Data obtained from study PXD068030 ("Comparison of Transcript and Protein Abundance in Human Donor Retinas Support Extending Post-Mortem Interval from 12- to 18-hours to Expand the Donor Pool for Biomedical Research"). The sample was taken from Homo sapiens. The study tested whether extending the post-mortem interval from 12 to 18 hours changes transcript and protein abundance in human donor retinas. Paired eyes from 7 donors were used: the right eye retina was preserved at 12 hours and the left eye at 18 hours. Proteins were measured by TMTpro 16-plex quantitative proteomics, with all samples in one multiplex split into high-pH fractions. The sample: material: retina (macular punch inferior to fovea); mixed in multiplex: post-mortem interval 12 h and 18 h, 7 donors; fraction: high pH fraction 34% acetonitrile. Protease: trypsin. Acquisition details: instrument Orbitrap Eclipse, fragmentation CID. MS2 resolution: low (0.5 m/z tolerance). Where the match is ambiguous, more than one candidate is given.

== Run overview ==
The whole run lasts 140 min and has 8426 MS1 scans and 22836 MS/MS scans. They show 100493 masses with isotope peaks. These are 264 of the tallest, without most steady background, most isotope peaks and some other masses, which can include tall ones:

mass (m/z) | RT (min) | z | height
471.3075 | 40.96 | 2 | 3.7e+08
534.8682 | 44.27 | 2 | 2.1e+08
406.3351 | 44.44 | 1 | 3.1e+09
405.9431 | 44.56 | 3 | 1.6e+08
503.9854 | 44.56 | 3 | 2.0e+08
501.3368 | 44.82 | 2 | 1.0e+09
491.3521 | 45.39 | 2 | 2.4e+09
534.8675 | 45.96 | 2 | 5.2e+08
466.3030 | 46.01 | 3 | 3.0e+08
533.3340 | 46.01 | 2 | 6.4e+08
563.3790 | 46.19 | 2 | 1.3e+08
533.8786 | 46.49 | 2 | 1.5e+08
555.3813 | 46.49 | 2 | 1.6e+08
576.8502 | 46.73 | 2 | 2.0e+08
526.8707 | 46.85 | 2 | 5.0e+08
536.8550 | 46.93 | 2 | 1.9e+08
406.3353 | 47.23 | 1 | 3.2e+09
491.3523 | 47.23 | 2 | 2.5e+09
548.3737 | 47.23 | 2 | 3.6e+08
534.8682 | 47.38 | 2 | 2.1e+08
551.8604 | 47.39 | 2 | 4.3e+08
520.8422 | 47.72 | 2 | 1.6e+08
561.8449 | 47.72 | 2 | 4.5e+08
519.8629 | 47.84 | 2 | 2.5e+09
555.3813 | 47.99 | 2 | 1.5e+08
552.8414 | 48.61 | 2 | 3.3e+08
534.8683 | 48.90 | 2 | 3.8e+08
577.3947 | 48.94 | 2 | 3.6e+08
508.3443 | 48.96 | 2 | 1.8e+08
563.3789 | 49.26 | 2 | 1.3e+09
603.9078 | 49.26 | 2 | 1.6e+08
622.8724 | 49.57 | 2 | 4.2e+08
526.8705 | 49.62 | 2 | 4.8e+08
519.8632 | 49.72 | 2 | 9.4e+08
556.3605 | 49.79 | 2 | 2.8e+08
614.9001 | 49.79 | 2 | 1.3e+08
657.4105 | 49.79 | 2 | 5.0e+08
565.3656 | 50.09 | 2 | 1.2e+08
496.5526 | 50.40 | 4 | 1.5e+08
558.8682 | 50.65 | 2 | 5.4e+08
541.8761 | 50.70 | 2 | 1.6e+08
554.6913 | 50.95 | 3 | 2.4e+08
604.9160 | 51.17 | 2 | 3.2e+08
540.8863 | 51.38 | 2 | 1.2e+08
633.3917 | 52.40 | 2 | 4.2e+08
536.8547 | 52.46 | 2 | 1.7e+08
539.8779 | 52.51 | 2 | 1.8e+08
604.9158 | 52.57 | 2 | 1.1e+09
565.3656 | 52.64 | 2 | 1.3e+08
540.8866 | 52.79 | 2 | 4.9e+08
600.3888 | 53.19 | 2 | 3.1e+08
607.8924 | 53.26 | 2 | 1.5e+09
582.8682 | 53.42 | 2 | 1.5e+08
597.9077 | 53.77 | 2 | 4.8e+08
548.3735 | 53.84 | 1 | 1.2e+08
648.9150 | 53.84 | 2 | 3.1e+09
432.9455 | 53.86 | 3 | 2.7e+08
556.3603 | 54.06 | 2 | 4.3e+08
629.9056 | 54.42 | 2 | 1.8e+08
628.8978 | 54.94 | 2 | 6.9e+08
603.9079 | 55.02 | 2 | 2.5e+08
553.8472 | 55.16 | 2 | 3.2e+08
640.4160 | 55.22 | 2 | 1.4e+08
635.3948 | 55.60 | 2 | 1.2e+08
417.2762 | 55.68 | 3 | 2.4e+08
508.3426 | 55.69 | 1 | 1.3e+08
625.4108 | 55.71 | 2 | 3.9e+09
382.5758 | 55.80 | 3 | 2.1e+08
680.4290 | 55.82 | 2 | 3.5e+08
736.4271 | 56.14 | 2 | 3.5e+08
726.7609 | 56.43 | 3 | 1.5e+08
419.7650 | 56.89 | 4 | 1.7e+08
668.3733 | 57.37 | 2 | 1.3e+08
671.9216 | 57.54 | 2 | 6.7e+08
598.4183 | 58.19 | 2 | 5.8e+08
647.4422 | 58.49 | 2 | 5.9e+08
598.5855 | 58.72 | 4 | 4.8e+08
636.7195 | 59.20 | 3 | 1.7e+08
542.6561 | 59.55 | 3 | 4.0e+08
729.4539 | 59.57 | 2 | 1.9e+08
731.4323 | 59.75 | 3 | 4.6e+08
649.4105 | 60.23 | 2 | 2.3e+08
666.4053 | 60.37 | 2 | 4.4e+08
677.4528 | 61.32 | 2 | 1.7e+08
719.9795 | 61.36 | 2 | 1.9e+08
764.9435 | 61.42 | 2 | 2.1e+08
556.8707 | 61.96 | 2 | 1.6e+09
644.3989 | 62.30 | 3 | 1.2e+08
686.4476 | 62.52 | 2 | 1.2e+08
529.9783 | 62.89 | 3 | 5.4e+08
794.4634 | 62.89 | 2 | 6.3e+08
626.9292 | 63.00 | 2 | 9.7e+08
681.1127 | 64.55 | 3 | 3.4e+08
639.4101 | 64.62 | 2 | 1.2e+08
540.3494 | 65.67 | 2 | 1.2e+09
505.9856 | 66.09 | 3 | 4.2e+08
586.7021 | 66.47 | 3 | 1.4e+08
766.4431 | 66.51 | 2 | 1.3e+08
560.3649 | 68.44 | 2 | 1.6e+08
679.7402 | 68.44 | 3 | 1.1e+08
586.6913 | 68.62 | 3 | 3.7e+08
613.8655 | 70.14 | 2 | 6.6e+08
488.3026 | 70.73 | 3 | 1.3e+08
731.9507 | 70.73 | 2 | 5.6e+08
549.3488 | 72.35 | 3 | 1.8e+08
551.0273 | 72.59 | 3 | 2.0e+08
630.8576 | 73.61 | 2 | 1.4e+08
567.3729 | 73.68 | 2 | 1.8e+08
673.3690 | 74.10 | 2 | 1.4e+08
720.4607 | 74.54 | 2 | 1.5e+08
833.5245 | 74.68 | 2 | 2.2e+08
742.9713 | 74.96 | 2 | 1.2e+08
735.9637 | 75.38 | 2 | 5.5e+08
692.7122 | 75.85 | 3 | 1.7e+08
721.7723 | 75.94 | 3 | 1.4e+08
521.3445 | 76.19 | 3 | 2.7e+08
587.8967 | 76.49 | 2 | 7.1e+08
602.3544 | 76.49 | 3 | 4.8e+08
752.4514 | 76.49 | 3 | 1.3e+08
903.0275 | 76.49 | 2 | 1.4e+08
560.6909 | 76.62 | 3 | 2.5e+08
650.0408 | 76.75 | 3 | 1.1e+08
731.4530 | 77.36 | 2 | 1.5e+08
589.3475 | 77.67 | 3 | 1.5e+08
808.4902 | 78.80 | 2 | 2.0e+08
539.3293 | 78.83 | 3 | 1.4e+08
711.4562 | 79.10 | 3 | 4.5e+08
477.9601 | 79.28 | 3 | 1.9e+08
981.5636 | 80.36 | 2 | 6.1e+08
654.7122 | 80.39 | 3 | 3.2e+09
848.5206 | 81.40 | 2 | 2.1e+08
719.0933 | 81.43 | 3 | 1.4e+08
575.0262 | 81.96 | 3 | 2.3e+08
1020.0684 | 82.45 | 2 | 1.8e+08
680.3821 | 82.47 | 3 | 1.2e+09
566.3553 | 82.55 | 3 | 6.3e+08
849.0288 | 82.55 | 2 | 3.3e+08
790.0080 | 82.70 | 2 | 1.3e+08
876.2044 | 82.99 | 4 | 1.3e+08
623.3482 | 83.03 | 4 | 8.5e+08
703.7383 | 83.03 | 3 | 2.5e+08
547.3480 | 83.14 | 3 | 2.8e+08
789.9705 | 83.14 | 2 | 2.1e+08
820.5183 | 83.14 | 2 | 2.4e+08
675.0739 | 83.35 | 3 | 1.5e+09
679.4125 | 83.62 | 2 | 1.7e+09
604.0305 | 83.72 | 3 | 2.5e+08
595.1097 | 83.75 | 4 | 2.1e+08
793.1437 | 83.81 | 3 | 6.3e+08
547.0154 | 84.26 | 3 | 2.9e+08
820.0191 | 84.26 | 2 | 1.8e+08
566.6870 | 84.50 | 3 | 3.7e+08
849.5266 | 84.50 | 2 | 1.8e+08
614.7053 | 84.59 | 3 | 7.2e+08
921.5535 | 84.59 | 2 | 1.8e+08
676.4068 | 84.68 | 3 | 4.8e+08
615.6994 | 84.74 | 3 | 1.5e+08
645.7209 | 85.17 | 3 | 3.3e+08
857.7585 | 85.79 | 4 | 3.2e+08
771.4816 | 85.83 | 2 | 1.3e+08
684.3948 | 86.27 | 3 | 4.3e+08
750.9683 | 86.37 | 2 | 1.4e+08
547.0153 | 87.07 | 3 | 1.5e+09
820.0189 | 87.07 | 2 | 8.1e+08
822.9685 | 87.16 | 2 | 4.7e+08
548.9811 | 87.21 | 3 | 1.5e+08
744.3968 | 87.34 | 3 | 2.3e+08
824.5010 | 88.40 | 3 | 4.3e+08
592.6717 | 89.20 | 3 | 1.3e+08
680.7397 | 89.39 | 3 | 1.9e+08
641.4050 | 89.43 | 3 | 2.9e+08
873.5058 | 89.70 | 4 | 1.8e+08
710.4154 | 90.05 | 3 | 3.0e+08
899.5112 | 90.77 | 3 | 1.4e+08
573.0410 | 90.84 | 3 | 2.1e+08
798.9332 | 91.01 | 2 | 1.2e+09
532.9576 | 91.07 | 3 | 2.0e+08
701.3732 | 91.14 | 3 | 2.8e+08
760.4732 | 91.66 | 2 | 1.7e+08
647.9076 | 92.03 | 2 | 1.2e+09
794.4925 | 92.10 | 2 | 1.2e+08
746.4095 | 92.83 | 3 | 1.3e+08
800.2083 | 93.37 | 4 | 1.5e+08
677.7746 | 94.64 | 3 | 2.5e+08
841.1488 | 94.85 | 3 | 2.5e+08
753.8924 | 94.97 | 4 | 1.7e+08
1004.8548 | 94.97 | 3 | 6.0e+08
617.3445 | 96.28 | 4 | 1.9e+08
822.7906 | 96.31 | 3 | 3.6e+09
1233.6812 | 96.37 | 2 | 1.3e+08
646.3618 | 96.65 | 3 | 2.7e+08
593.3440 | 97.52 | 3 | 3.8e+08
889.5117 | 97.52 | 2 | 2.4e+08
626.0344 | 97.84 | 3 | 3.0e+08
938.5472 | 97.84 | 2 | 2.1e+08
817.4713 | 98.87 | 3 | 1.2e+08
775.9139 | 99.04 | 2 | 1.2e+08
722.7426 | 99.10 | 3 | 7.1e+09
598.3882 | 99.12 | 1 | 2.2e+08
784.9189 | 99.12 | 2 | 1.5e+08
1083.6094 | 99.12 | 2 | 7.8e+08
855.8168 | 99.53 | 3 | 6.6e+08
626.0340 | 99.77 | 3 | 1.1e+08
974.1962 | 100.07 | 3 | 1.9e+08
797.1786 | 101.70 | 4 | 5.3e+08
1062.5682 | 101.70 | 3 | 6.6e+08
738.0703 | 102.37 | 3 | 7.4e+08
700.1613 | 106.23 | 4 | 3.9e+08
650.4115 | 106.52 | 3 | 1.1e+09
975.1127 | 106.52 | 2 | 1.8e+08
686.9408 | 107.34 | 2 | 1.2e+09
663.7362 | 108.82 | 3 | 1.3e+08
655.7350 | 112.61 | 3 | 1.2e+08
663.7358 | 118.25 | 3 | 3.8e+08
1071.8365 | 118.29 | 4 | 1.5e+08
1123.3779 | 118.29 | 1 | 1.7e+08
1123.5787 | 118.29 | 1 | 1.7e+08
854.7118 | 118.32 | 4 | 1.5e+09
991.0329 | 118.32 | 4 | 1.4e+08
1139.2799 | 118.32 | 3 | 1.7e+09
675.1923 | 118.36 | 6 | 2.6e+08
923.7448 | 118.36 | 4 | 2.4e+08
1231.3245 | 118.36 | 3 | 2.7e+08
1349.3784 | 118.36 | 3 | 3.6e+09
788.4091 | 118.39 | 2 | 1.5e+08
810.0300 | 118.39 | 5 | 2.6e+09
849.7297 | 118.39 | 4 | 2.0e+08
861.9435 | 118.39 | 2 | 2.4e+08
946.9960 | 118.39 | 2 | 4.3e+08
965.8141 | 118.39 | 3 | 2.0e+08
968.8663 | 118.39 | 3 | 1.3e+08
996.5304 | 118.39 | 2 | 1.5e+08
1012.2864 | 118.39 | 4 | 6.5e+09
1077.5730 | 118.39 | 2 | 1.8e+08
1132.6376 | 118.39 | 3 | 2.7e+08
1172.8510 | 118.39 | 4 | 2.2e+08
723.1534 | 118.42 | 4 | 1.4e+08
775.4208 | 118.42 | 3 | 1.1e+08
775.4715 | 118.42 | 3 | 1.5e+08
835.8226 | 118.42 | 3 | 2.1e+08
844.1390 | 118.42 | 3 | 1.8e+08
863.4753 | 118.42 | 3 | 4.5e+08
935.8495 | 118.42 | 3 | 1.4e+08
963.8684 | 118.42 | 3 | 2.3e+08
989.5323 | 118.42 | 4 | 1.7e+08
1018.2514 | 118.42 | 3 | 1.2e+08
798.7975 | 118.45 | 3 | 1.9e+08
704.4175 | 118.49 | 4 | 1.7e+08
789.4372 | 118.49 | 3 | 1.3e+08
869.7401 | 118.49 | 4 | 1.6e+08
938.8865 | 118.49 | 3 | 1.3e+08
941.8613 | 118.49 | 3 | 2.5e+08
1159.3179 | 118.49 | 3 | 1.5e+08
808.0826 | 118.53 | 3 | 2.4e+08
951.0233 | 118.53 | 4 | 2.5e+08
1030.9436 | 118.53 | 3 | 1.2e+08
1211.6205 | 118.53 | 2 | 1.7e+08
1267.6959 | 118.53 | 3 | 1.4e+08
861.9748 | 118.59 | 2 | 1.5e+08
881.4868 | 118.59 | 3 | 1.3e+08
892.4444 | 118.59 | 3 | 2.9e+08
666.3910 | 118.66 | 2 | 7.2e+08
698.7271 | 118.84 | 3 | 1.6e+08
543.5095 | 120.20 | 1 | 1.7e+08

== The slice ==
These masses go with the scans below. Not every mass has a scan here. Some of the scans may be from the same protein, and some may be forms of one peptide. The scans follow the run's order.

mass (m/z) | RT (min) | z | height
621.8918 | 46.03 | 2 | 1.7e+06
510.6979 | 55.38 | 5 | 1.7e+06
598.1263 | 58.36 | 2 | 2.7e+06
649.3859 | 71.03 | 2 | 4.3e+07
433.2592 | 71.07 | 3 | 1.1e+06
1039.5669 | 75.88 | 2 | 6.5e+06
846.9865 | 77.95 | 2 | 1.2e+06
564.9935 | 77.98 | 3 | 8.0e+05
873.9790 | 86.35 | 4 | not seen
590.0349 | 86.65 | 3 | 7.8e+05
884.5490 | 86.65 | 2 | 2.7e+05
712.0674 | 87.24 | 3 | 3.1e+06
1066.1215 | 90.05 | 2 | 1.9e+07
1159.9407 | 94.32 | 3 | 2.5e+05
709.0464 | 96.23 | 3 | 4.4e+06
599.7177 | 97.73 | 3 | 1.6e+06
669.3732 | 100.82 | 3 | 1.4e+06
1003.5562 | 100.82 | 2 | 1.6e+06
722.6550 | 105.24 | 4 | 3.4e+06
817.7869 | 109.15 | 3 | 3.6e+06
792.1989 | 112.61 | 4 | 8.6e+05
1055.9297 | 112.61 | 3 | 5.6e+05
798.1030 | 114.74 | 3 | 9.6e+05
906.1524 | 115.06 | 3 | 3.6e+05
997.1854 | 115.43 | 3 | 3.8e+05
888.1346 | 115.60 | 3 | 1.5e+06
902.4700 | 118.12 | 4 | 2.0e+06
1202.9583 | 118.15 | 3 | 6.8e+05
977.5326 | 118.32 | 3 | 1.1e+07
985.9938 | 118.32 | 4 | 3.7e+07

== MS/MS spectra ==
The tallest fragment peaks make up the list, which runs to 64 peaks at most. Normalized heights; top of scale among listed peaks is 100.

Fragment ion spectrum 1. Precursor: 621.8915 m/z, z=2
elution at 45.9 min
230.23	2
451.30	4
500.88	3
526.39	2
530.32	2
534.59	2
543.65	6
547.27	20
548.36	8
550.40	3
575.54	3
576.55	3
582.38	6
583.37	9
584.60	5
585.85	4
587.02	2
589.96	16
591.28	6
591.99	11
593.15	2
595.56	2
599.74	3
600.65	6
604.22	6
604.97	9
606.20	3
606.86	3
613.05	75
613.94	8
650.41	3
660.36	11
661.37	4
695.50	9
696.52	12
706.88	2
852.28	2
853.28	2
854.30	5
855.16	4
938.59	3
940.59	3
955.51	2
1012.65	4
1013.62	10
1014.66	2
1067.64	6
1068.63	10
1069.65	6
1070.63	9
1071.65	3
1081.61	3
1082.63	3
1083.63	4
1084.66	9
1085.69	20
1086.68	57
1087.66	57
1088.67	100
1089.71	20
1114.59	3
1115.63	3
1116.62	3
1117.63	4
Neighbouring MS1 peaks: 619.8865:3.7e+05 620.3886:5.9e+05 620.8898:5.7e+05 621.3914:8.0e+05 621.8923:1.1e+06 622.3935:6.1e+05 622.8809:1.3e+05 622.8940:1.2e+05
Best hit: [TMTpro]-EILPPTLR
Conf.: 0.55
Lower-ranked matches: none found
From: Ras GTPase-activating protein 1 (RASA1, P20936), if the peptide is right
Fragment matches:
547.27  b2
548.36  b2 isotope
583.37  y5
613.05  p-H2O^2+
660.36  b3
661.37  b3 isotope
696.52  y6
955.51  b6
1068.63  b7
1069.65  b7 isotope

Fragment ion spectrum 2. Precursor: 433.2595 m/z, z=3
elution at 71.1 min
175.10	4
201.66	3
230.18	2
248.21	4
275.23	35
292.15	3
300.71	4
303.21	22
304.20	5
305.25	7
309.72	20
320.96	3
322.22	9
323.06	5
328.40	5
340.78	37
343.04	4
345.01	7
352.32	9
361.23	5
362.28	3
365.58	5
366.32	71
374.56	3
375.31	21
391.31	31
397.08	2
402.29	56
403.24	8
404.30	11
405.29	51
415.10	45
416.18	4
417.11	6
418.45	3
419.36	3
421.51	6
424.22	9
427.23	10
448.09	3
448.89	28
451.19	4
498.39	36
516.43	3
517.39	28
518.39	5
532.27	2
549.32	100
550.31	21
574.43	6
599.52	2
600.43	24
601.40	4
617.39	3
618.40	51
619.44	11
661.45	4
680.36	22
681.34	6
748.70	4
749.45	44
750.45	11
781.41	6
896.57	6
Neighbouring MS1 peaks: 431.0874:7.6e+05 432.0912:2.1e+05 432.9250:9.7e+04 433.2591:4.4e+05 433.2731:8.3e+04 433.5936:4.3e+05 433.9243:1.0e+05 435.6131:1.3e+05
Best hit: [TMTpro]-VITMFVQR
Conf.: 0.99
Lower-ranked matches: none found
From: X-ray repair cross-complementing protein 5 (XRCC5, P13010)
Fragment matches:
175.10  y1
201.66  y3^2+
275.23  y4^2+
303.21  y2
309.72  b3^2+
340.78  y5^2+
366.32  b4-H2O^2+
375.31  b4^2+
391.31  y6^2+
402.29  y3
403.24  y3 isotope
404.30  b1
427.23  p-H2O^3+
448.89  b5^2+
498.39  b6^2+
517.39  b2
518.39  b2 isotope
549.32  y4
550.31  y4 isotope
600.43  b3-H2O
601.40  b3-H2O isotope
618.40  b3
619.44  b3 isotope
680.36  y5
681.34  y5 isotope
749.45  b4
750.45  b4 isotope
781.41  y6
896.57  b5

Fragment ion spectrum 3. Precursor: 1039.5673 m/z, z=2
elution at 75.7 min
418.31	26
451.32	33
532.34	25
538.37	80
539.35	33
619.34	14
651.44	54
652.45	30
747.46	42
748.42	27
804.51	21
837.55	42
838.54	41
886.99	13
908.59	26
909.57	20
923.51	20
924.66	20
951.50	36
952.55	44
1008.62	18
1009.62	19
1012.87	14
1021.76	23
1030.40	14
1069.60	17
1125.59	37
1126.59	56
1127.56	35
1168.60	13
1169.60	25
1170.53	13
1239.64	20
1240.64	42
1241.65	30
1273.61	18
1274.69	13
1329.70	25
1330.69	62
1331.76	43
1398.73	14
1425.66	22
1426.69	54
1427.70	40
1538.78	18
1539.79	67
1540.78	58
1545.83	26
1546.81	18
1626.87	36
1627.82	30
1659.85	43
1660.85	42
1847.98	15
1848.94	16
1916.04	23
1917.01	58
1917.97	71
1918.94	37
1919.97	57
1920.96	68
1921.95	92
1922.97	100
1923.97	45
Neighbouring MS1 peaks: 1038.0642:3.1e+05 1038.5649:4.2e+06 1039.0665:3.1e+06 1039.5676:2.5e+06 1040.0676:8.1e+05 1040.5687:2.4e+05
Best hit: no confident match

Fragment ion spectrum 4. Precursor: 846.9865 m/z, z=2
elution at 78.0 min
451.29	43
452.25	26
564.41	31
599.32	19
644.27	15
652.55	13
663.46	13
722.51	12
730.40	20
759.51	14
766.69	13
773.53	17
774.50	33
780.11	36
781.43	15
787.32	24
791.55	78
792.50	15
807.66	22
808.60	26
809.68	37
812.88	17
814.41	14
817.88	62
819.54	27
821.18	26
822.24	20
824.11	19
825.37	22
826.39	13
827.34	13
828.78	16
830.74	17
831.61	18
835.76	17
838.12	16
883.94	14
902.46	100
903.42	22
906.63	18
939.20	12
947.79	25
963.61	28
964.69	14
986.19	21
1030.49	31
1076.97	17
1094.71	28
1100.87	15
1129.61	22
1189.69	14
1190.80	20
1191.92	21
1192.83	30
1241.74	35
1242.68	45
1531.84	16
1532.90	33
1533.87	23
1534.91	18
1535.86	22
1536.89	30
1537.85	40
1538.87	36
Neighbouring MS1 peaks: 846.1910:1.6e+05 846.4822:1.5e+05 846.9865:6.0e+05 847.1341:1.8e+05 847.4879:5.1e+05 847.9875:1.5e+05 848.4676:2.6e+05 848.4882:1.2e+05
Best hit: [TMTpro]-FFMGN[Deamidated]QVLK[TMTpro]
Conf.: 0.99
Lower-ranked matches: none found
From: X-ray repair cross-complementing protein 5 (XRCC5, P13010)
Fragment matches:
451.29  y1
452.25  b1
564.41  y2
599.32  b2
663.46  y3
730.40  b3
774.50  y4-NH3
787.32  b4
791.55  y4
792.50  y4 isotope
838.12  p-H2O^2+
902.46  b5
903.42  b5 isotope
906.63  y5
963.61  y6
964.69  y6 isotope
1030.49  b6
1094.71  y7
1129.61  b7
1241.74  y8
1242.68  b8

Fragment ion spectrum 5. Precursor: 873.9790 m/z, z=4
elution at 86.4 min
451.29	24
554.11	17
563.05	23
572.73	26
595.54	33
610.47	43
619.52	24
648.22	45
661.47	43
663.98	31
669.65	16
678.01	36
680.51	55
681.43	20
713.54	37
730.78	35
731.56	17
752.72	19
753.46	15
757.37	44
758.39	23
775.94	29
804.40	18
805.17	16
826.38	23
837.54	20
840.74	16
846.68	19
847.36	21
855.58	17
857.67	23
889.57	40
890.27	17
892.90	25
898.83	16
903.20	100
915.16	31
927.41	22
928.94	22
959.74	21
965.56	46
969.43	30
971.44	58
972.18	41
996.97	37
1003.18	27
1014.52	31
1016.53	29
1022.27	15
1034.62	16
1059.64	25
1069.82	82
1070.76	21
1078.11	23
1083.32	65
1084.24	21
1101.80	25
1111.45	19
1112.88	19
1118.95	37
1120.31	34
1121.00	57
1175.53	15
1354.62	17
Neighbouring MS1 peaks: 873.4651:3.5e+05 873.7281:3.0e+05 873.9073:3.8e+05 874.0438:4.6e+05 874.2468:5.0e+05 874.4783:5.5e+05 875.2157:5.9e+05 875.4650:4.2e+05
Best hit: unassigned

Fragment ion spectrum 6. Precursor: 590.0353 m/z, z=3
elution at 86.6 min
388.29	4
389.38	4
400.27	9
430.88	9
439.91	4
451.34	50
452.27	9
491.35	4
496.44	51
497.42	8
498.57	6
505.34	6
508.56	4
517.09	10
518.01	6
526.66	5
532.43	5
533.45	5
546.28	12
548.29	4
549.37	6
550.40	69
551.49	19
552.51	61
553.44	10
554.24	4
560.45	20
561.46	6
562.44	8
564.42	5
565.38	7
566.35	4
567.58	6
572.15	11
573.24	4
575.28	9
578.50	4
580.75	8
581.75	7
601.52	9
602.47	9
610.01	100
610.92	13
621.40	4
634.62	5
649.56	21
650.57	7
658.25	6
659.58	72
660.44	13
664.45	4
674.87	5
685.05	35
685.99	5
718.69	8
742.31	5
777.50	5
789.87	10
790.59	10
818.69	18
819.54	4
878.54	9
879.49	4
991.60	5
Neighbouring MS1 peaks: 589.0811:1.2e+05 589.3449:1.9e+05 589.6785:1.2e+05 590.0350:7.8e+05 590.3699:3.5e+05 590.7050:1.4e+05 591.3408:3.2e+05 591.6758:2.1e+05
Best hit: [TMTpro]-ELISMIQVVK[TMTpro]
Conf.: 0.99
Lower-ranked matches: none found
From: Receptor-type tyrosine-protein phosphatase C (PTPRC, P08575)
Fragment matches:
430.88  b5-H2O^2+
451.34  y1
452.27  y1 isotope
496.44  b6^2+
532.43  y2-H2O
550.40  y2
551.49  y2 isotope
560.45  b7^2+
602.47  y8-H2O^2+
610.01  b8^2+
649.56  y3
650.57  y3 isotope
659.58  b9^2+
777.50  y4
878.54  b5
879.49  b5 isotope
991.60  b6

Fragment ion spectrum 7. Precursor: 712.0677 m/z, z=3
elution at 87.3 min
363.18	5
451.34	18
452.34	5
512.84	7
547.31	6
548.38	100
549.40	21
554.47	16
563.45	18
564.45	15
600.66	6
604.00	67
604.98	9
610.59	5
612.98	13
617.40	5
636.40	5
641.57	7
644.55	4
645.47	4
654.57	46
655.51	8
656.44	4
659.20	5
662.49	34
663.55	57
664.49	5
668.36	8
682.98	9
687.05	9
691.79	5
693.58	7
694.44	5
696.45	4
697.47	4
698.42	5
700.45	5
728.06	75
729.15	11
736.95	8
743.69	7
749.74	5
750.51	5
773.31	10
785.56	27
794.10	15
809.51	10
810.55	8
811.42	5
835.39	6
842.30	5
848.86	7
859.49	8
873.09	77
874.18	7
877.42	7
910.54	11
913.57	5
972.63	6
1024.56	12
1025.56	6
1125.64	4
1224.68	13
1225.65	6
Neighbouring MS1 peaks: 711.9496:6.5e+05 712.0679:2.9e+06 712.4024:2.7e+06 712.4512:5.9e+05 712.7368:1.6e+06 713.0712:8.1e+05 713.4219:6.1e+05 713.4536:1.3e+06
Best hit: [TMTpro]-IIDC[Carbamidomethyl]AFTVTFNPK[TMTpro]
Conf.: 0.99
Lower-ranked matches: none found
From: Methionine aminopeptidase 2 (METAP2, P50579)
Fragment matches:
451.34  y1
452.34  y1 isotope
512.84  b6^2+
548.38  y2
549.40  y2 isotope
554.47  b7-H2O^2+
563.45  b7^2+
604.00  b8-H2O^2+
612.98  b8^2+
654.57  b9-H2O^2+
662.49  y3
663.55  b9^2+
728.06  b10-H2O^2+
736.95  b10^2+
794.10  b11^2+
809.51  y4
877.42  b5
910.54  y5
1024.56  b6
1025.56  b6 isotope
1125.64  b7
1224.68  b8
1225.65  b8 isotope

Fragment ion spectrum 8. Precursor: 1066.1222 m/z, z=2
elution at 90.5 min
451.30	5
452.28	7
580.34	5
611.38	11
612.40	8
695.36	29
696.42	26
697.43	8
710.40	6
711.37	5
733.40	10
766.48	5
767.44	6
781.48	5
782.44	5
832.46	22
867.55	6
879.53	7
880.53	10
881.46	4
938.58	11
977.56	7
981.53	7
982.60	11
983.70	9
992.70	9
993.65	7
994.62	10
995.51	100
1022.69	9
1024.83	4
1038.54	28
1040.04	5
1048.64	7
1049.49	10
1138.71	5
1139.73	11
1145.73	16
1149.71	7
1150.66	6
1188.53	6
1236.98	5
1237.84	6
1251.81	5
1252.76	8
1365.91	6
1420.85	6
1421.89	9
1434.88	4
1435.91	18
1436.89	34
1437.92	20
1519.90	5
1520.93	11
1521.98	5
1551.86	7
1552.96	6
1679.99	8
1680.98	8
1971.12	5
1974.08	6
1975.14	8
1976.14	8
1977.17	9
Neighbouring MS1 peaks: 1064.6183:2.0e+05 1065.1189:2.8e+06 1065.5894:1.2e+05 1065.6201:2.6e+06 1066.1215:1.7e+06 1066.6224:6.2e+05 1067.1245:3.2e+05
Best hit: [TMTpro]-TIFTELQLMGLEK[TMTpro]
Conf.: 0.45
Lower-ranked matches: [TMTpro]-LFTESTGVLALEDK[TMTpro], 0.30
More than one peptide fits the precursor and some of the fragments.
From: Homeobox protein BarH-like 2 (BARX2, Q9UMQ3), if the peptide is right
Fragment matches, assuming the first:
451.30  y1
580.34  y2
733.40  y4-NH3 or y10^2+
767.44  b4
977.56  y6-NH3
981.53  a6
994.62  y6
1420.85  b10-H2O
1421.89  b10-NH3
1551.86  b11
1552.96  b11 isotope

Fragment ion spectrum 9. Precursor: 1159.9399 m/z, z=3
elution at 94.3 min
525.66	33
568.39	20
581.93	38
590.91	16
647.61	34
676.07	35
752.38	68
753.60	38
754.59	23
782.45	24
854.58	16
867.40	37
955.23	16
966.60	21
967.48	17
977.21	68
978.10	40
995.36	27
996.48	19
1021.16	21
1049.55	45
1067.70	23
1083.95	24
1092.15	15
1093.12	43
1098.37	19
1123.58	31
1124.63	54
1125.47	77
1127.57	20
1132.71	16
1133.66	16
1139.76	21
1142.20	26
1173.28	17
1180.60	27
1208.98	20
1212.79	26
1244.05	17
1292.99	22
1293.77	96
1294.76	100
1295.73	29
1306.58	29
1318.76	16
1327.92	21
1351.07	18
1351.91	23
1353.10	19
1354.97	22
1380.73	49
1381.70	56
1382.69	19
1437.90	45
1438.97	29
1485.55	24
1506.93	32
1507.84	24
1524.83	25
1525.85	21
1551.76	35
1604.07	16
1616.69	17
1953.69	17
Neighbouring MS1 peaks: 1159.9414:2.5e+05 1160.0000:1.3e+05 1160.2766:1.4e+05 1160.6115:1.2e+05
Best hit: [TMTpro]-SGAYVALTLLGSSPSSMGISGLQQ[Deamidated]DPSPAGAPR
Conf.: 0.40
Lower-ranked matches: [TMTpro]-SGAYVALTLLGSSPSSMGISGLQ[Deamidated]QDPSPAGAPR, 0.30; [TMTpro]-SGAYVALTLLGSSPSSMGISGLQQDPSPAGAPR at M+1, 0.25
From: Rho guanine nucleotide exchange factor 11 (ARHGEF11, O15085)
Fragment matches, assuming the first:
568.39  y6
676.07  b11^2+
752.38  y8
782.45  b5
867.40  y9
955.23  b17-H2O^2+
966.60  b7
977.21  y20^2+
996.48  y10
1021.16  y21^2+
1049.55  b19^2+ or b8-H2O
1067.70  b8
1124.63  y11
1180.60  b9
1293.77  b10
1294.76  y13
1295.73  y13 isotope
1306.58  b24^2+
1354.97  b25-H2O^2+
1381.70  y14
1382.69  y14 isotope
1437.90  b12
1438.97  b12 isotope
1524.83  b13
1525.85  b13 isotope
1551.76  y16
1604.07  b31^2+

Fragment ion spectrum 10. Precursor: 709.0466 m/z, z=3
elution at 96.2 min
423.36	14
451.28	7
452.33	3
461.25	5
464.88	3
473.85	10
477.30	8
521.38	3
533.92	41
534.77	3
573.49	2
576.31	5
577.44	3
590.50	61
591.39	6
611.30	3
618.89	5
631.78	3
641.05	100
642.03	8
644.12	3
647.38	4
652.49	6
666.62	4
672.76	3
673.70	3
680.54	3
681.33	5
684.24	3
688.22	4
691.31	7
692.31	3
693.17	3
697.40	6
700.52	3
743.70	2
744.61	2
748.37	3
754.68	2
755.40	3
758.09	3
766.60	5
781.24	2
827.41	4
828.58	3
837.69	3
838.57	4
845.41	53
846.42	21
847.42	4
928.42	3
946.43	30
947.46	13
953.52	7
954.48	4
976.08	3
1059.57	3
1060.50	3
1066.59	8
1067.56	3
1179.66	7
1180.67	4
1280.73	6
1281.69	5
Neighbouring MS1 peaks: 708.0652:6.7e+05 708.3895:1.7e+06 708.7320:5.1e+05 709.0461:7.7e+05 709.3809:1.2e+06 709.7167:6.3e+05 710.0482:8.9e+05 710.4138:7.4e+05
Best hit: [TMTpro]-SFIWDLITPTADGQTR
Conf.: 0.99
Lower-ranked matches: none found
From: Chromodomain-helicase-DNA-binding protein 7 (CHD7, Q9P2D1)
Fragment matches:
423.36  y8^2+
461.25  y4
473.85  y9^2+
533.92  b6^2+
576.31  y5
590.50  b7^2+
641.05  b8^2+
647.38  y6
652.49  b3
748.37  y7
838.57  b4
845.41  y8
846.42  y8 isotope
946.43  y9
947.46  y9 isotope
953.52  b5
954.48  b5 isotope
1059.57  y10
1060.50  y10 isotope
1066.59  b6
1067.56  b6 isotope
1179.66  b7
1180.67  b7 isotope
1280.73  b8
1281.69  b8 isotope

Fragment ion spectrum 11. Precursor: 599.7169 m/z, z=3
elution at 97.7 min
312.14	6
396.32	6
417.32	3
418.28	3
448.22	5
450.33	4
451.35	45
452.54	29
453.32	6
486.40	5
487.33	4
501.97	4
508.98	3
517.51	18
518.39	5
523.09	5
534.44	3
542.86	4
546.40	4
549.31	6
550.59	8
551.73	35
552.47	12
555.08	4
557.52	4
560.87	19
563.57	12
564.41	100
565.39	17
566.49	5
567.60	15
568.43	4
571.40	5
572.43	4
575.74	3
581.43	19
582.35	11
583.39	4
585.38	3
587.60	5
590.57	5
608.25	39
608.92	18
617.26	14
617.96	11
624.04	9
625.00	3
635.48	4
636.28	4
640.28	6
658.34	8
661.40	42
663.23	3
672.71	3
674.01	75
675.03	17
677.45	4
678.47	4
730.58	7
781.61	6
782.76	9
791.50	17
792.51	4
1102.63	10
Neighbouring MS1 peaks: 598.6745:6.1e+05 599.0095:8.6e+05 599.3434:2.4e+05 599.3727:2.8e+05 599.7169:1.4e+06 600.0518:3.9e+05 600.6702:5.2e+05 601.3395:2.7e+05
Best hit: [TMTpro]-YPLLLESIIK[TMTpro]
Conf.: 0.95
Lower-ranked matches: none found
From: Rho guanine nucleotide exchange factor 11 (ARHGEF11, O15085)
Fragment matches:
451.35  y1
517.51  b6^2+
546.40  y2-H2O
560.87  b7^2+ or y7^2+
564.41  y2
608.25  b8-H2O^2+ or y8-H2O^2+
617.26  y8^2+ or b8^2+
674.01  b9^2+
677.45  y3
678.47  b3
791.50  b4
792.51  b4 isotope
1102.63  b7-H2O or y7-NH3

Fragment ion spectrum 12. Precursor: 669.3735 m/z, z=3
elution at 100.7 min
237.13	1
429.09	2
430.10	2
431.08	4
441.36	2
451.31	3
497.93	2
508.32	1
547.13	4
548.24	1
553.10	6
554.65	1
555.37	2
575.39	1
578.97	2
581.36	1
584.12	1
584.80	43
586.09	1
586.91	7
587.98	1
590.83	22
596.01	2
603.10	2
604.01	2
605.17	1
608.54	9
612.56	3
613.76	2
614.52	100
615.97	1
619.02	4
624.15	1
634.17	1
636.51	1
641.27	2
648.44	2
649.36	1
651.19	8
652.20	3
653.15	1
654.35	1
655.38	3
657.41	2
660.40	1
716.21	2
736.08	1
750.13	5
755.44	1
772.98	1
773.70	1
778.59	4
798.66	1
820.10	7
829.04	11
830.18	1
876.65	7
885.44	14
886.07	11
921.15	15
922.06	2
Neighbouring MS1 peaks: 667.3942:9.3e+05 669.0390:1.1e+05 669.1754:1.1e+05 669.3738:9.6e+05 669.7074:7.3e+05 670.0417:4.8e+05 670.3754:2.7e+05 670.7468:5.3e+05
Best hit: [TMTpro]-HLLNVINENFGTLAF
Conf.: 0.99
Lower-ranked matches: none found
From: Methionine aminopeptidase 2 (METAP2, P50579)
Fragment matches:
451.31  y4
655.38  y6
750.13  b10^2+
778.59  b11^2+
820.10  b12-H2O^2+
829.04  b12^2+
876.65  b13-H2O^2+
885.44  b13^2+
921.15  b14^2+

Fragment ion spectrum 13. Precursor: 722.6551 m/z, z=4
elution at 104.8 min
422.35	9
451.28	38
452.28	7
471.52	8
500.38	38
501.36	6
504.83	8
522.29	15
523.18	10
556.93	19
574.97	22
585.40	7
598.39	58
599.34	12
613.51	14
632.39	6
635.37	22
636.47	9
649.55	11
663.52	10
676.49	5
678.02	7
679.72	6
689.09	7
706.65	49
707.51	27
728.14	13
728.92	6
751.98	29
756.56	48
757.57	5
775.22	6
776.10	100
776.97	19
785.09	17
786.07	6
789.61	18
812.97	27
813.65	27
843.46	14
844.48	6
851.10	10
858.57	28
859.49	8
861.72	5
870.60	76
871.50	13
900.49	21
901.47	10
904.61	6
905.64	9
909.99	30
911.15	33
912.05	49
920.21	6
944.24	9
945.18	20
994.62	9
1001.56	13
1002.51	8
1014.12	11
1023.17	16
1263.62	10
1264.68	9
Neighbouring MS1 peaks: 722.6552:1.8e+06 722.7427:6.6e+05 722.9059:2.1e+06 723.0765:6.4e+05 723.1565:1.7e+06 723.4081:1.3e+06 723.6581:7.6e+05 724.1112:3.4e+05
Best hit: [TMTpro]-K[TMTpro]FDLGQDVIDFTGHALALYR
Conf.: 0.99
Lower-ranked matches: none found
From: Rab GDP dissociation inhibitor beta (GDI2, P50395) (or a close relative)
Fragment matches:
451.28  y3
452.28  y3 isotope
500.38  b3^2+
522.29  y4
556.93  b4^2+
574.97  y10^2+
585.40  b5^2+
632.39  y11^2+
635.37  y5
636.47  y5 isotope
649.55  b6^2+
689.09  y12^2+
706.65  b7^2+ or y6
756.56  b8^2+
812.97  b9^2+
843.46  y7
844.48  y7 isotope
851.10  y15-H2O^2+ or b18^3+
870.60  b10^2+
900.49  y8
901.47  y8 isotope
944.24  b11^2+
945.18  y17^2+
994.62  b12^2+
1001.56  y9
1014.12  b13-H2O^2+
1023.17  b13^2+
1263.62  y11
1264.68  y11 isotope

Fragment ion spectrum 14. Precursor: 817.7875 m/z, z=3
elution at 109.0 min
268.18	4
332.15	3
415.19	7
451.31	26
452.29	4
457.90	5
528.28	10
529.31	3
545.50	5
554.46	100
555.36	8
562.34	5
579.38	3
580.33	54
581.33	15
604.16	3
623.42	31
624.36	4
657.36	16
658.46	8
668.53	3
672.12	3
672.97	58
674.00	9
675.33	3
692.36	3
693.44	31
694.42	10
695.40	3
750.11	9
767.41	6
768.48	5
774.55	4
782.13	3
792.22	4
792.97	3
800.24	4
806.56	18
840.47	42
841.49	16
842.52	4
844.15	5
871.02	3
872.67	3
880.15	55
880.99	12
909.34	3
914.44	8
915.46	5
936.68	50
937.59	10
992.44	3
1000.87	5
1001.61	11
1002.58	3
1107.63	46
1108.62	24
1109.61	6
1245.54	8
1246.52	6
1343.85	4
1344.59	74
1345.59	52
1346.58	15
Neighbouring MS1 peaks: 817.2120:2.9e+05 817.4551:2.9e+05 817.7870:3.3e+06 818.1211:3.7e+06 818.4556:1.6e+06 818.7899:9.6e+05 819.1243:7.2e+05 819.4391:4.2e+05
Best hit: [TMTpro]-YWLFSDEVPGLFIEK[TMTpro]
Conf.: 0.99
Lower-ranked matches: none found
From: Tyrosine-protein kinase BAZ1B (BAZ1B, Q9UIG0)
Fragment matches:
451.31  y1
452.29  y1 isotope
554.46  y7^2+
562.34  y2-H2O
580.33  y2
581.33  y2 isotope
623.42  b7^2+
668.53  y9^2+
672.97  b8^2+
675.33  y3-H2O
693.44  y3
694.42  y3 isotope
750.11  b10^2+
767.41  b3
806.56  b11^2+
840.47  y4
841.49  y4 isotope
871.02  b12-H2O^2+
880.15  b12^2+
914.44  b4
915.46  b4 isotope
936.68  b13^2+
1001.61  b5
1002.58  b5 isotope
1107.63  y7
1108.62  y7 isotope
1245.54  b7
1246.52  b7 isotope
1344.59  b8
1345.59  b8 isotope

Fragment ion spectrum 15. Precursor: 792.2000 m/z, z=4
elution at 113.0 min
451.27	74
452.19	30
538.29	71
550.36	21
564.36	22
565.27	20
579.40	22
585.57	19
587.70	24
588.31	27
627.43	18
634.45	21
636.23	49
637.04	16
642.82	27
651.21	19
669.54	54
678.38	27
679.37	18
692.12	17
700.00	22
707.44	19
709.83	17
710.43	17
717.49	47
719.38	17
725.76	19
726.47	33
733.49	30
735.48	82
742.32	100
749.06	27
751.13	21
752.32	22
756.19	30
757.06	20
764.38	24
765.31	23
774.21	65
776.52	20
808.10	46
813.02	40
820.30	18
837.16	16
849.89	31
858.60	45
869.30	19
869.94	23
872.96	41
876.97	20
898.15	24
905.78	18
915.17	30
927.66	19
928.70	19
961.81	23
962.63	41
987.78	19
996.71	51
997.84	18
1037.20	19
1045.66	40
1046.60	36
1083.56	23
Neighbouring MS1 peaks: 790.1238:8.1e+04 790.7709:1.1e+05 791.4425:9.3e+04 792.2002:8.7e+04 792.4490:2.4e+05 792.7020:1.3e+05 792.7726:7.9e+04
Best hit: [TMTpro]-AVLMENIVYLTNSLELEHIEVK[TMTpro]
Conf.: 0.99
Lower-ranked matches: none found
From: Leucine--tRNA ligase, cytoplasmic (LARS1, Q9P2J5)
Fragment matches:
451.27  y1
452.19  y1 isotope
550.36  y2
588.31  b3
719.38  b4
735.48  y16^3+
751.13  y10^2+
776.52  b11^2+
808.10  y11^2+
858.60  y12^2+
876.97  b13^2+
915.17  y13^2+
962.63  b6
996.71  y14^2+
1045.66  b16-H2O^2+ or y15^2+

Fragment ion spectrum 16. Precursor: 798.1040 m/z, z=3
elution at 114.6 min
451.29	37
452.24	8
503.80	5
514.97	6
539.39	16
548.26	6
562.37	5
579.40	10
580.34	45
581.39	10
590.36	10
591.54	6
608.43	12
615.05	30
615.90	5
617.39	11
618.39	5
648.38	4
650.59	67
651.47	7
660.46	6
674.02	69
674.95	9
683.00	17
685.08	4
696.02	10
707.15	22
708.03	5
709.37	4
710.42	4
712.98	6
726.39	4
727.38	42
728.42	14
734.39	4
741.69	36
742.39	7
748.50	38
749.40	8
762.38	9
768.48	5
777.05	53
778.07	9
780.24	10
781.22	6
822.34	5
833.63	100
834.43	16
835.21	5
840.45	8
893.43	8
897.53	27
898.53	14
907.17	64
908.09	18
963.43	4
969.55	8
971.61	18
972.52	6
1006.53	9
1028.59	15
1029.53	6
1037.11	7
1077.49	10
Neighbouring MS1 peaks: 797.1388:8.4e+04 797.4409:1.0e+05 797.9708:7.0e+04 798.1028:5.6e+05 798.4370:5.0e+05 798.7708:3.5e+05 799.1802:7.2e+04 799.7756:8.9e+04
Best hit: [TMTpro]-STEAEALASSLMGLFEK[TMTpro]
Conf.: 0.99
Lower-ranked matches: none found
From: Rab GDP dissociation inhibitor beta (GDI2, P50395)
Fragment matches:
451.29  y1
452.24  y1 isotope
539.39  b8^2+
562.37  y2-H2O
580.34  y2
581.39  y2 isotope
615.05  y8^2+
617.39  b10-H2O^2+
674.02  b11-H2O^2+
683.00  b11^2+
709.37  y3-H2O
727.38  y3
728.42  y3 isotope
748.50  b12^2+
777.05  b13^2+
822.34  b5
833.63  b14^2+
840.45  y4
893.43  b6
897.53  y5
898.53  y5 isotope
907.17  b15^2+
971.61  b16^2+
1006.53  b7
1028.59  y6
1029.53  y6 isotope
1077.49  b8

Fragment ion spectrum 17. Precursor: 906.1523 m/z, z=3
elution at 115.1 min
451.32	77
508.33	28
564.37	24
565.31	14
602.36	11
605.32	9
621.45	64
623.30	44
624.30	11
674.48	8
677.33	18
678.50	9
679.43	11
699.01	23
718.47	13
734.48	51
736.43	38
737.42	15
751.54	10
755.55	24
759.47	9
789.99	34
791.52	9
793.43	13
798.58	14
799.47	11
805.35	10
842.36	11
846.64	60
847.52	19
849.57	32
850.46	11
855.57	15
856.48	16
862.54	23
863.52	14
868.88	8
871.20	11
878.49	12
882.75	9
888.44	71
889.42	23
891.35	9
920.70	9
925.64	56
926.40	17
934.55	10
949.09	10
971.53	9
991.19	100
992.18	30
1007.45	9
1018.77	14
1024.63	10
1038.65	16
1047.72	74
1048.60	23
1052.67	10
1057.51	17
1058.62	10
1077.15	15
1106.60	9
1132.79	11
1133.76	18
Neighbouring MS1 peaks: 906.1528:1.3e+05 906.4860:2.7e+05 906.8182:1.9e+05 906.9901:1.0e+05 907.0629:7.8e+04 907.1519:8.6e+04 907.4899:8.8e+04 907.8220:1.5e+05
Best hit: [TMTpro]-YC[Carbamidomethyl]TEIFDYLSLSAIIDGK[TMTpro]
Conf.: 0.99
Lower-ranked matches: none found
From: Serine/threonine-protein phosphatase 4 catalytic subunit (PPP4C, P60510)
Fragment matches:
451.32  y1
508.33  y2
605.32  y3-H2O
623.30  y3
624.30  y3 isotope
718.47  y4-H2O
736.43  y4
737.42  y4 isotope
755.55  b9^2+
789.99  b10-H2O^2+
846.64  b11-H2O^2+
849.57  y5
850.46  y5 isotope
855.57  b11^2+
920.70  y6
925.64  b13-H2O^2+
934.55  b13^2+
971.53  b5
991.19  b14^2+
1007.45  y7
1047.72  b15^2+
1133.76  b17^2+

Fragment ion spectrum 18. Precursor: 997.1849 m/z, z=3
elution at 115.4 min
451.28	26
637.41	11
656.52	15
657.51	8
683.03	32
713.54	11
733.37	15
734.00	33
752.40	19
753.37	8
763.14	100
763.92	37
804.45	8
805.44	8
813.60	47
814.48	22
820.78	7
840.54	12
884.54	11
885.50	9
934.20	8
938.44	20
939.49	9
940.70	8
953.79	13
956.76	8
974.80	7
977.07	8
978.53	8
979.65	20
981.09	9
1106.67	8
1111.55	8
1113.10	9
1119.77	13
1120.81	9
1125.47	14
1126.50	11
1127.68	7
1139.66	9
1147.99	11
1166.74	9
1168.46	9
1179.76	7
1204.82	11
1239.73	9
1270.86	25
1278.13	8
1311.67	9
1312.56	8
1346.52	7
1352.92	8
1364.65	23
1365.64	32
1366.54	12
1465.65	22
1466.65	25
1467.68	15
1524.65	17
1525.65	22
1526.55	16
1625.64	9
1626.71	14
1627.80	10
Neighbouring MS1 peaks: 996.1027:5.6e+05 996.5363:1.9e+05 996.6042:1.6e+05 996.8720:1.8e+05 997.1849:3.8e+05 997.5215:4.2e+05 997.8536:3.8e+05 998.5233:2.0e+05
Best hit: [TMTpro]-GILQYDMWNVTPTDLWDWK[TMTpro]
Conf.: 0.99
Lower-ranked matches: none found
From: Ribonucleoside-diphosphate reductase large subunit (RRM1, P23921)
Fragment matches:
451.28  y1
637.41  y2
683.03  y8^2+
713.54  b9^2+
733.37  y9^2+
752.40  y3
753.37  y3 isotope
763.14  b10^2+
804.45  b11-H2O^2+
813.60  b11^2+
938.44  y4
939.49  y4 isotope
1119.77  b16^2+
1125.47  b7
1126.50  b7 isotope
1311.67  b8
1312.56  b8 isotope
1346.52  y8-H2O
1364.65  y8
1465.65  y9
1466.65  y9 isotope
1524.65  b10
1625.64  b11

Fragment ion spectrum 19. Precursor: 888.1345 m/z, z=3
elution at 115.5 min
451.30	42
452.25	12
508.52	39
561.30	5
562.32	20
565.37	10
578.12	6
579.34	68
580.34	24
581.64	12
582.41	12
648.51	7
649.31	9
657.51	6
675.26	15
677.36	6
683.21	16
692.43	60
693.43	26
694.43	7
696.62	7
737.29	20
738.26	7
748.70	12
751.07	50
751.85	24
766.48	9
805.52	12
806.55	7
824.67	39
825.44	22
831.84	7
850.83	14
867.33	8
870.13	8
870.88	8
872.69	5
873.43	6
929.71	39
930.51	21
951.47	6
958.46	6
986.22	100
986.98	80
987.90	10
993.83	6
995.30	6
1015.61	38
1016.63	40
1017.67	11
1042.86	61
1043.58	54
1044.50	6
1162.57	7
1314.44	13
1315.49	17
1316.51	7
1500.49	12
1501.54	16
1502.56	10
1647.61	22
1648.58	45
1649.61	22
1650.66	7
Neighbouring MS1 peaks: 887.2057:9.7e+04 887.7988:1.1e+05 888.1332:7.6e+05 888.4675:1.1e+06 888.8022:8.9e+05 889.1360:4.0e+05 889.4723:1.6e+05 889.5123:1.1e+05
Best hit: [TMTpro]-DMWPDDSYWFPLLLQK[TMTpro]
Conf.: 0.99
Lower-ranked matches: none found
From: Oxidized purine nucleoside triphosphate hydrolase (NUDT1, P36639)
Fragment matches:
451.30  y1
452.25  y1 isotope
508.52  y6^2+
561.30  y2-H2O
562.32  y2-NH3
579.34  y2
580.34  y2 isotope
675.26  y8^2+ or y3-NH3
692.43  y3
693.43  y3 isotope
737.29  b3
738.26  b3 isotope
751.07  b9^2+
805.52  y4
806.55  y4 isotope
824.67  b10^2+
872.69  b11^2+
929.71  b12^2+
986.22  b13^2+
1015.61  y6
1042.86  b14^2+
1162.57  y7
1314.44  b8
1500.49  b9
1647.61  b10

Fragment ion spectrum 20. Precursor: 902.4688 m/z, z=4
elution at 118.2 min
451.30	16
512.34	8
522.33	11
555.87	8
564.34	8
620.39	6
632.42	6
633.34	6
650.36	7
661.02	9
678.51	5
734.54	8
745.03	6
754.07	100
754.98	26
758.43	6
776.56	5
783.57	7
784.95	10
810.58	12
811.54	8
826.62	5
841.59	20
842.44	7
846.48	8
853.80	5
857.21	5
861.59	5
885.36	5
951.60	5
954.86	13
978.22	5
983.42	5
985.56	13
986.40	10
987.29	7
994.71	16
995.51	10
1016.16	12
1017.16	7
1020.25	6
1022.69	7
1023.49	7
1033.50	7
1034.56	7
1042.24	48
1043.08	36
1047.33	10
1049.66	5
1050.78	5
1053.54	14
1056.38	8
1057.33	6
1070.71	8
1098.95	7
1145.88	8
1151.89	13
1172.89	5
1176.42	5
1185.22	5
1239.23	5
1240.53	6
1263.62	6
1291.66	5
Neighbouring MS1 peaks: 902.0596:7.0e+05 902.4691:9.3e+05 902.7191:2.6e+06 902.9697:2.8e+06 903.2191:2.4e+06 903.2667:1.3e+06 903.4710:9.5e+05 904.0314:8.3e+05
Best hit: [TMTpro]-AAVVLC[Carbamidomethyl]MDVGFTMSNSIPGIESPFEQAK[TMTpro]
Conf.: 0.99
Lower-ranked matches: none found
From: X-ray repair cross-complementing protein 5 (XRCC5, P13010)
Fragment matches:
451.30  y1
522.33  y2
650.36  y3
661.02  b10^2+
734.54  b11^2+
754.07  y11^2+
758.43  b5
784.95  b12^2+
810.58  y12^2+
954.86  y15^2+
985.56  b16-H2O^2+
994.71  b16^2+
1020.25  y16^2+
1023.49  y6
1042.24  b17-H2O^2+
1049.66  b7
1070.71  y17^2+
1263.62  b9

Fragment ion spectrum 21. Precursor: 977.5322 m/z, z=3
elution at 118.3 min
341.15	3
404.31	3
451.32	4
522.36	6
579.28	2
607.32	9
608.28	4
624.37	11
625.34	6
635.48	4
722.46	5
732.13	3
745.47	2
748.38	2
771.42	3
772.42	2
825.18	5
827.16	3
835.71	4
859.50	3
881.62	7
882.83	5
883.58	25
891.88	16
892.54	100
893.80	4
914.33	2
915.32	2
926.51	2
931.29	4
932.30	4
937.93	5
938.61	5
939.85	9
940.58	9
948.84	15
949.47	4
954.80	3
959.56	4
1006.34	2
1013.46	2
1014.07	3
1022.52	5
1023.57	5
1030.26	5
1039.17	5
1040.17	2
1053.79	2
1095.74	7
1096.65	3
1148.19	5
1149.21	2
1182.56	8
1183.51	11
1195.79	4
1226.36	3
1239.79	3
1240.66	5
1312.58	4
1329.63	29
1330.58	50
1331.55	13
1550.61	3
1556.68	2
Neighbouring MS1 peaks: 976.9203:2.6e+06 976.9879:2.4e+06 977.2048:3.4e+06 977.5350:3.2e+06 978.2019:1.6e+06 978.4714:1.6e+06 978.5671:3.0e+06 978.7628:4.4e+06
Best hit: [TMTpro]-YAPTEAQLNAVDALIDSMSLAK[TMTpro] at M+1
Conf.: 0.60
Lower-ranked matches: [TMTpro]-YAPTEAQLN[Deamidated]AVDALIDSMSLAK[TMTpro], 0.15
Deamidation and a 13C precursor both add about 1 Da.
From: X-ray repair cross-complementing protein 5 (XRCC5, P13010), if the peptide is right
Fragment matches, assuming the first:
451.32  y1
522.36  y2
635.48  y3
722.46  y4
732.13  b11^2+
825.18  b13^2+
881.62  b14^2+
940.58  y6
1039.17  b17^2+

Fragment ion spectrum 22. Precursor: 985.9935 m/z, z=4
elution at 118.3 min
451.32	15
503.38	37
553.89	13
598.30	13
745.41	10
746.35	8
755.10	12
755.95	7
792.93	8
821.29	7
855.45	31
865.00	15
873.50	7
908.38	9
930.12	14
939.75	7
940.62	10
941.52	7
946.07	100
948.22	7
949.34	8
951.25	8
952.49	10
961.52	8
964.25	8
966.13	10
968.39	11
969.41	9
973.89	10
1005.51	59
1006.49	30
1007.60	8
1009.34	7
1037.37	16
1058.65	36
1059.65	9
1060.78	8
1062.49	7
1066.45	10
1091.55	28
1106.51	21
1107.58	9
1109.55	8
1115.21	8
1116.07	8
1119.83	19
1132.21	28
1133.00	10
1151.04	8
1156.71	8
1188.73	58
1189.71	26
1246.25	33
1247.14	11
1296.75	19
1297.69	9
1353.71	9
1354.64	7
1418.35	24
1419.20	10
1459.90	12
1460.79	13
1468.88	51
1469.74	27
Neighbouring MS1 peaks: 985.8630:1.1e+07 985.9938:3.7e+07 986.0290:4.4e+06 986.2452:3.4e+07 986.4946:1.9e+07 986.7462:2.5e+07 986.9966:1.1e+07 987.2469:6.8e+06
Best hit: [TMTpro]-ASFEEASNQLINHIEQFLDTNETPYFM[Oxidation]K[TMTpro]
Conf.: 0.99
Lower-ranked matches: none found
From: X-ray repair cross-complementing protein 5 (XRCC5, P13010)
Fragment matches:
451.32  y1
503.38  y5^2+
553.89  y6^2+
598.30  y2
745.41  y3
873.50  b13^2+
908.38  y4
930.12  b14^2+
1005.51  y5
1006.49  y5 isotope
1058.65  b16^2+
1106.51  y6
1107.58  y6 isotope
1132.21  b17^2+
1188.73  b18^2+
1246.25  b19^2+
1296.75  b20^2+
1353.71  b21^2+ or a10
1418.35  b22^2+
1459.90  b23-H2O^2+
1468.88  b23^2+

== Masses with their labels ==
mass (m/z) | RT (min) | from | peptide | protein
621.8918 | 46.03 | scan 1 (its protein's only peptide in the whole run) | [TMTpro]-EILPPTLR (uncertain) | RASA1, if the peptide is right (rests on one peptide)
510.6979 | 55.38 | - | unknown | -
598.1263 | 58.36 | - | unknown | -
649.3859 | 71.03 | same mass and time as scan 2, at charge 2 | [TMTpro]-VITMFVQR | XRCC5
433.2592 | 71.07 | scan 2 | [TMTpro]-VITMFVQR | XRCC5
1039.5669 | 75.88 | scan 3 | unknown | -
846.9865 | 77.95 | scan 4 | [TMTpro]-FFMGN[Deamidated]QVLK[TMTpro] | XRCC5
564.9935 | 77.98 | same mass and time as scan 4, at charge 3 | [TMTpro]-FFMGN[Deamidated]QVLK[TMTpro] | XRCC5
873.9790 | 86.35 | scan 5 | unknown | -
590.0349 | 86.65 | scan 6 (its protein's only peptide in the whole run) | [TMTpro]-ELISMIQVVK[TMTpro] | PTPRC (rests on one peptide)
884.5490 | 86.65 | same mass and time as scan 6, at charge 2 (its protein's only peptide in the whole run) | [TMTpro]-ELISMIQVVK[TMTpro] | PTPRC (rests on one peptide)
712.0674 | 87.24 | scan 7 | [TMTpro]-IIDC[Carbamidomethyl]AFTVTFNPK[TMTpro] | METAP2
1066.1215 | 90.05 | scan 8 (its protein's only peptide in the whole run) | [TMTpro]-TIFTELQLMGLEK[TMTpro] (only a guess) | BARX2, if the peptide is right (rests on one peptide)
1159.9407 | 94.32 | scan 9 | [TMTpro]-SGAYVALTLLGSSPSSMGISGLQQ[Deamidated]DPSPAGAPR (modification uncertain) | ARHGEF11
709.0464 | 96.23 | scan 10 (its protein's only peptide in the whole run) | [TMTpro]-SFIWDLITPTADGQTR | CHD7 (rests on one peptide)
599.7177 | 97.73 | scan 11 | [TMTpro]-YPLLLESIIK[TMTpro] | ARHGEF11
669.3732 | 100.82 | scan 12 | [TMTpro]-HLLNVINENFGTLAF | METAP2
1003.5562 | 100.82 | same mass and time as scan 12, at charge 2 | [TMTpro]-HLLNVINENFGTLAF | METAP2
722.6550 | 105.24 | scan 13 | [TMTpro]-K[TMTpro]FDLGQDVIDFTGHALALYR | GDI2 (or a close relative)
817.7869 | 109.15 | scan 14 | [TMTpro]-YWLFSDEVPGLFIEK[TMTpro] | BAZ1B
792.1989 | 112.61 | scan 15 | [TMTpro]-AVLMENIVYLTNSLELEHIEVK[TMTpro] | LARS1
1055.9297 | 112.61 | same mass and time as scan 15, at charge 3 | [TMTpro]-AVLMENIVYLTNSLELEHIEVK[TMTpro] | LARS1
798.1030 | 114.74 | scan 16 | [TMTpro]-STEAEALASSLMGLFEK[TMTpro] | GDI2
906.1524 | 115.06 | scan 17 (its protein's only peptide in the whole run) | [TMTpro]-YC[Carbamidomethyl]TEIFDYLSLSAIIDGK[TMTpro] | PPP4C (rests on one peptide)
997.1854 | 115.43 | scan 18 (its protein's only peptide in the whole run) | [TMTpro]-GILQYDMWNVTPTDLWDWK[TMTpro] | RRM1 (rests on one peptide)
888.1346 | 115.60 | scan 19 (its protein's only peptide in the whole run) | [TMTpro]-DMWPDDSYWFPLLLQK[TMTpro] | NUDT1 (rests on one peptide)
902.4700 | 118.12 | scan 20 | [TMTpro]-AAVVLC[Carbamidomethyl]MDVGFTMSNSIPGIESPFEQAK[TMTpro] | XRCC5
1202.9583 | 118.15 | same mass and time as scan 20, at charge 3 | [TMTpro]-AAVVLC[Carbamidomethyl]MDVGFTMSNSIPGIESPFEQAK[TMTpro] | XRCC5
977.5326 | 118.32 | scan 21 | [TMTpro]-YAPTEAQLNAVDALIDSMSLAK[TMTpro] at M+1 (uncertain) | XRCC5, if the peptide is right
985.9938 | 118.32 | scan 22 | [TMTpro]-ASFEEASNQLINHIEQFLDTNETPYFM[Oxidation]K[TMTpro] | XRCC5

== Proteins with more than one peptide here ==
- Scans 2, 4, 20 and 22: 4 peptides of X-ray repair cross-complementing protein 5 (XRCC5, P13010). These scans cover residues 8-35, 37-44, 355-363 and 607-634 of its 732 residues. Scan 21 may belong here too.
- Scans 7 and 12: 2 peptides of Methionine aminopeptidase 2 (METAP2, P50579). These scans cover residues 260-272 and 401-415 of its 478 residues.
- Scans 9 and 11: 2 peptides of Rho guanine nucleotide exchange factor 11 (ARHGEF11, O15085). These scans cover residues 111-143 and 885-894 of its 1522 residues.
- Scans 13 and 16: 2 peptides of Rab GDP dissociation inhibitor beta (GDI2, P50395). These scans cover residues 121-137 and 174-193 of its 445 residues. 1 of the peptides could also come from a close relative.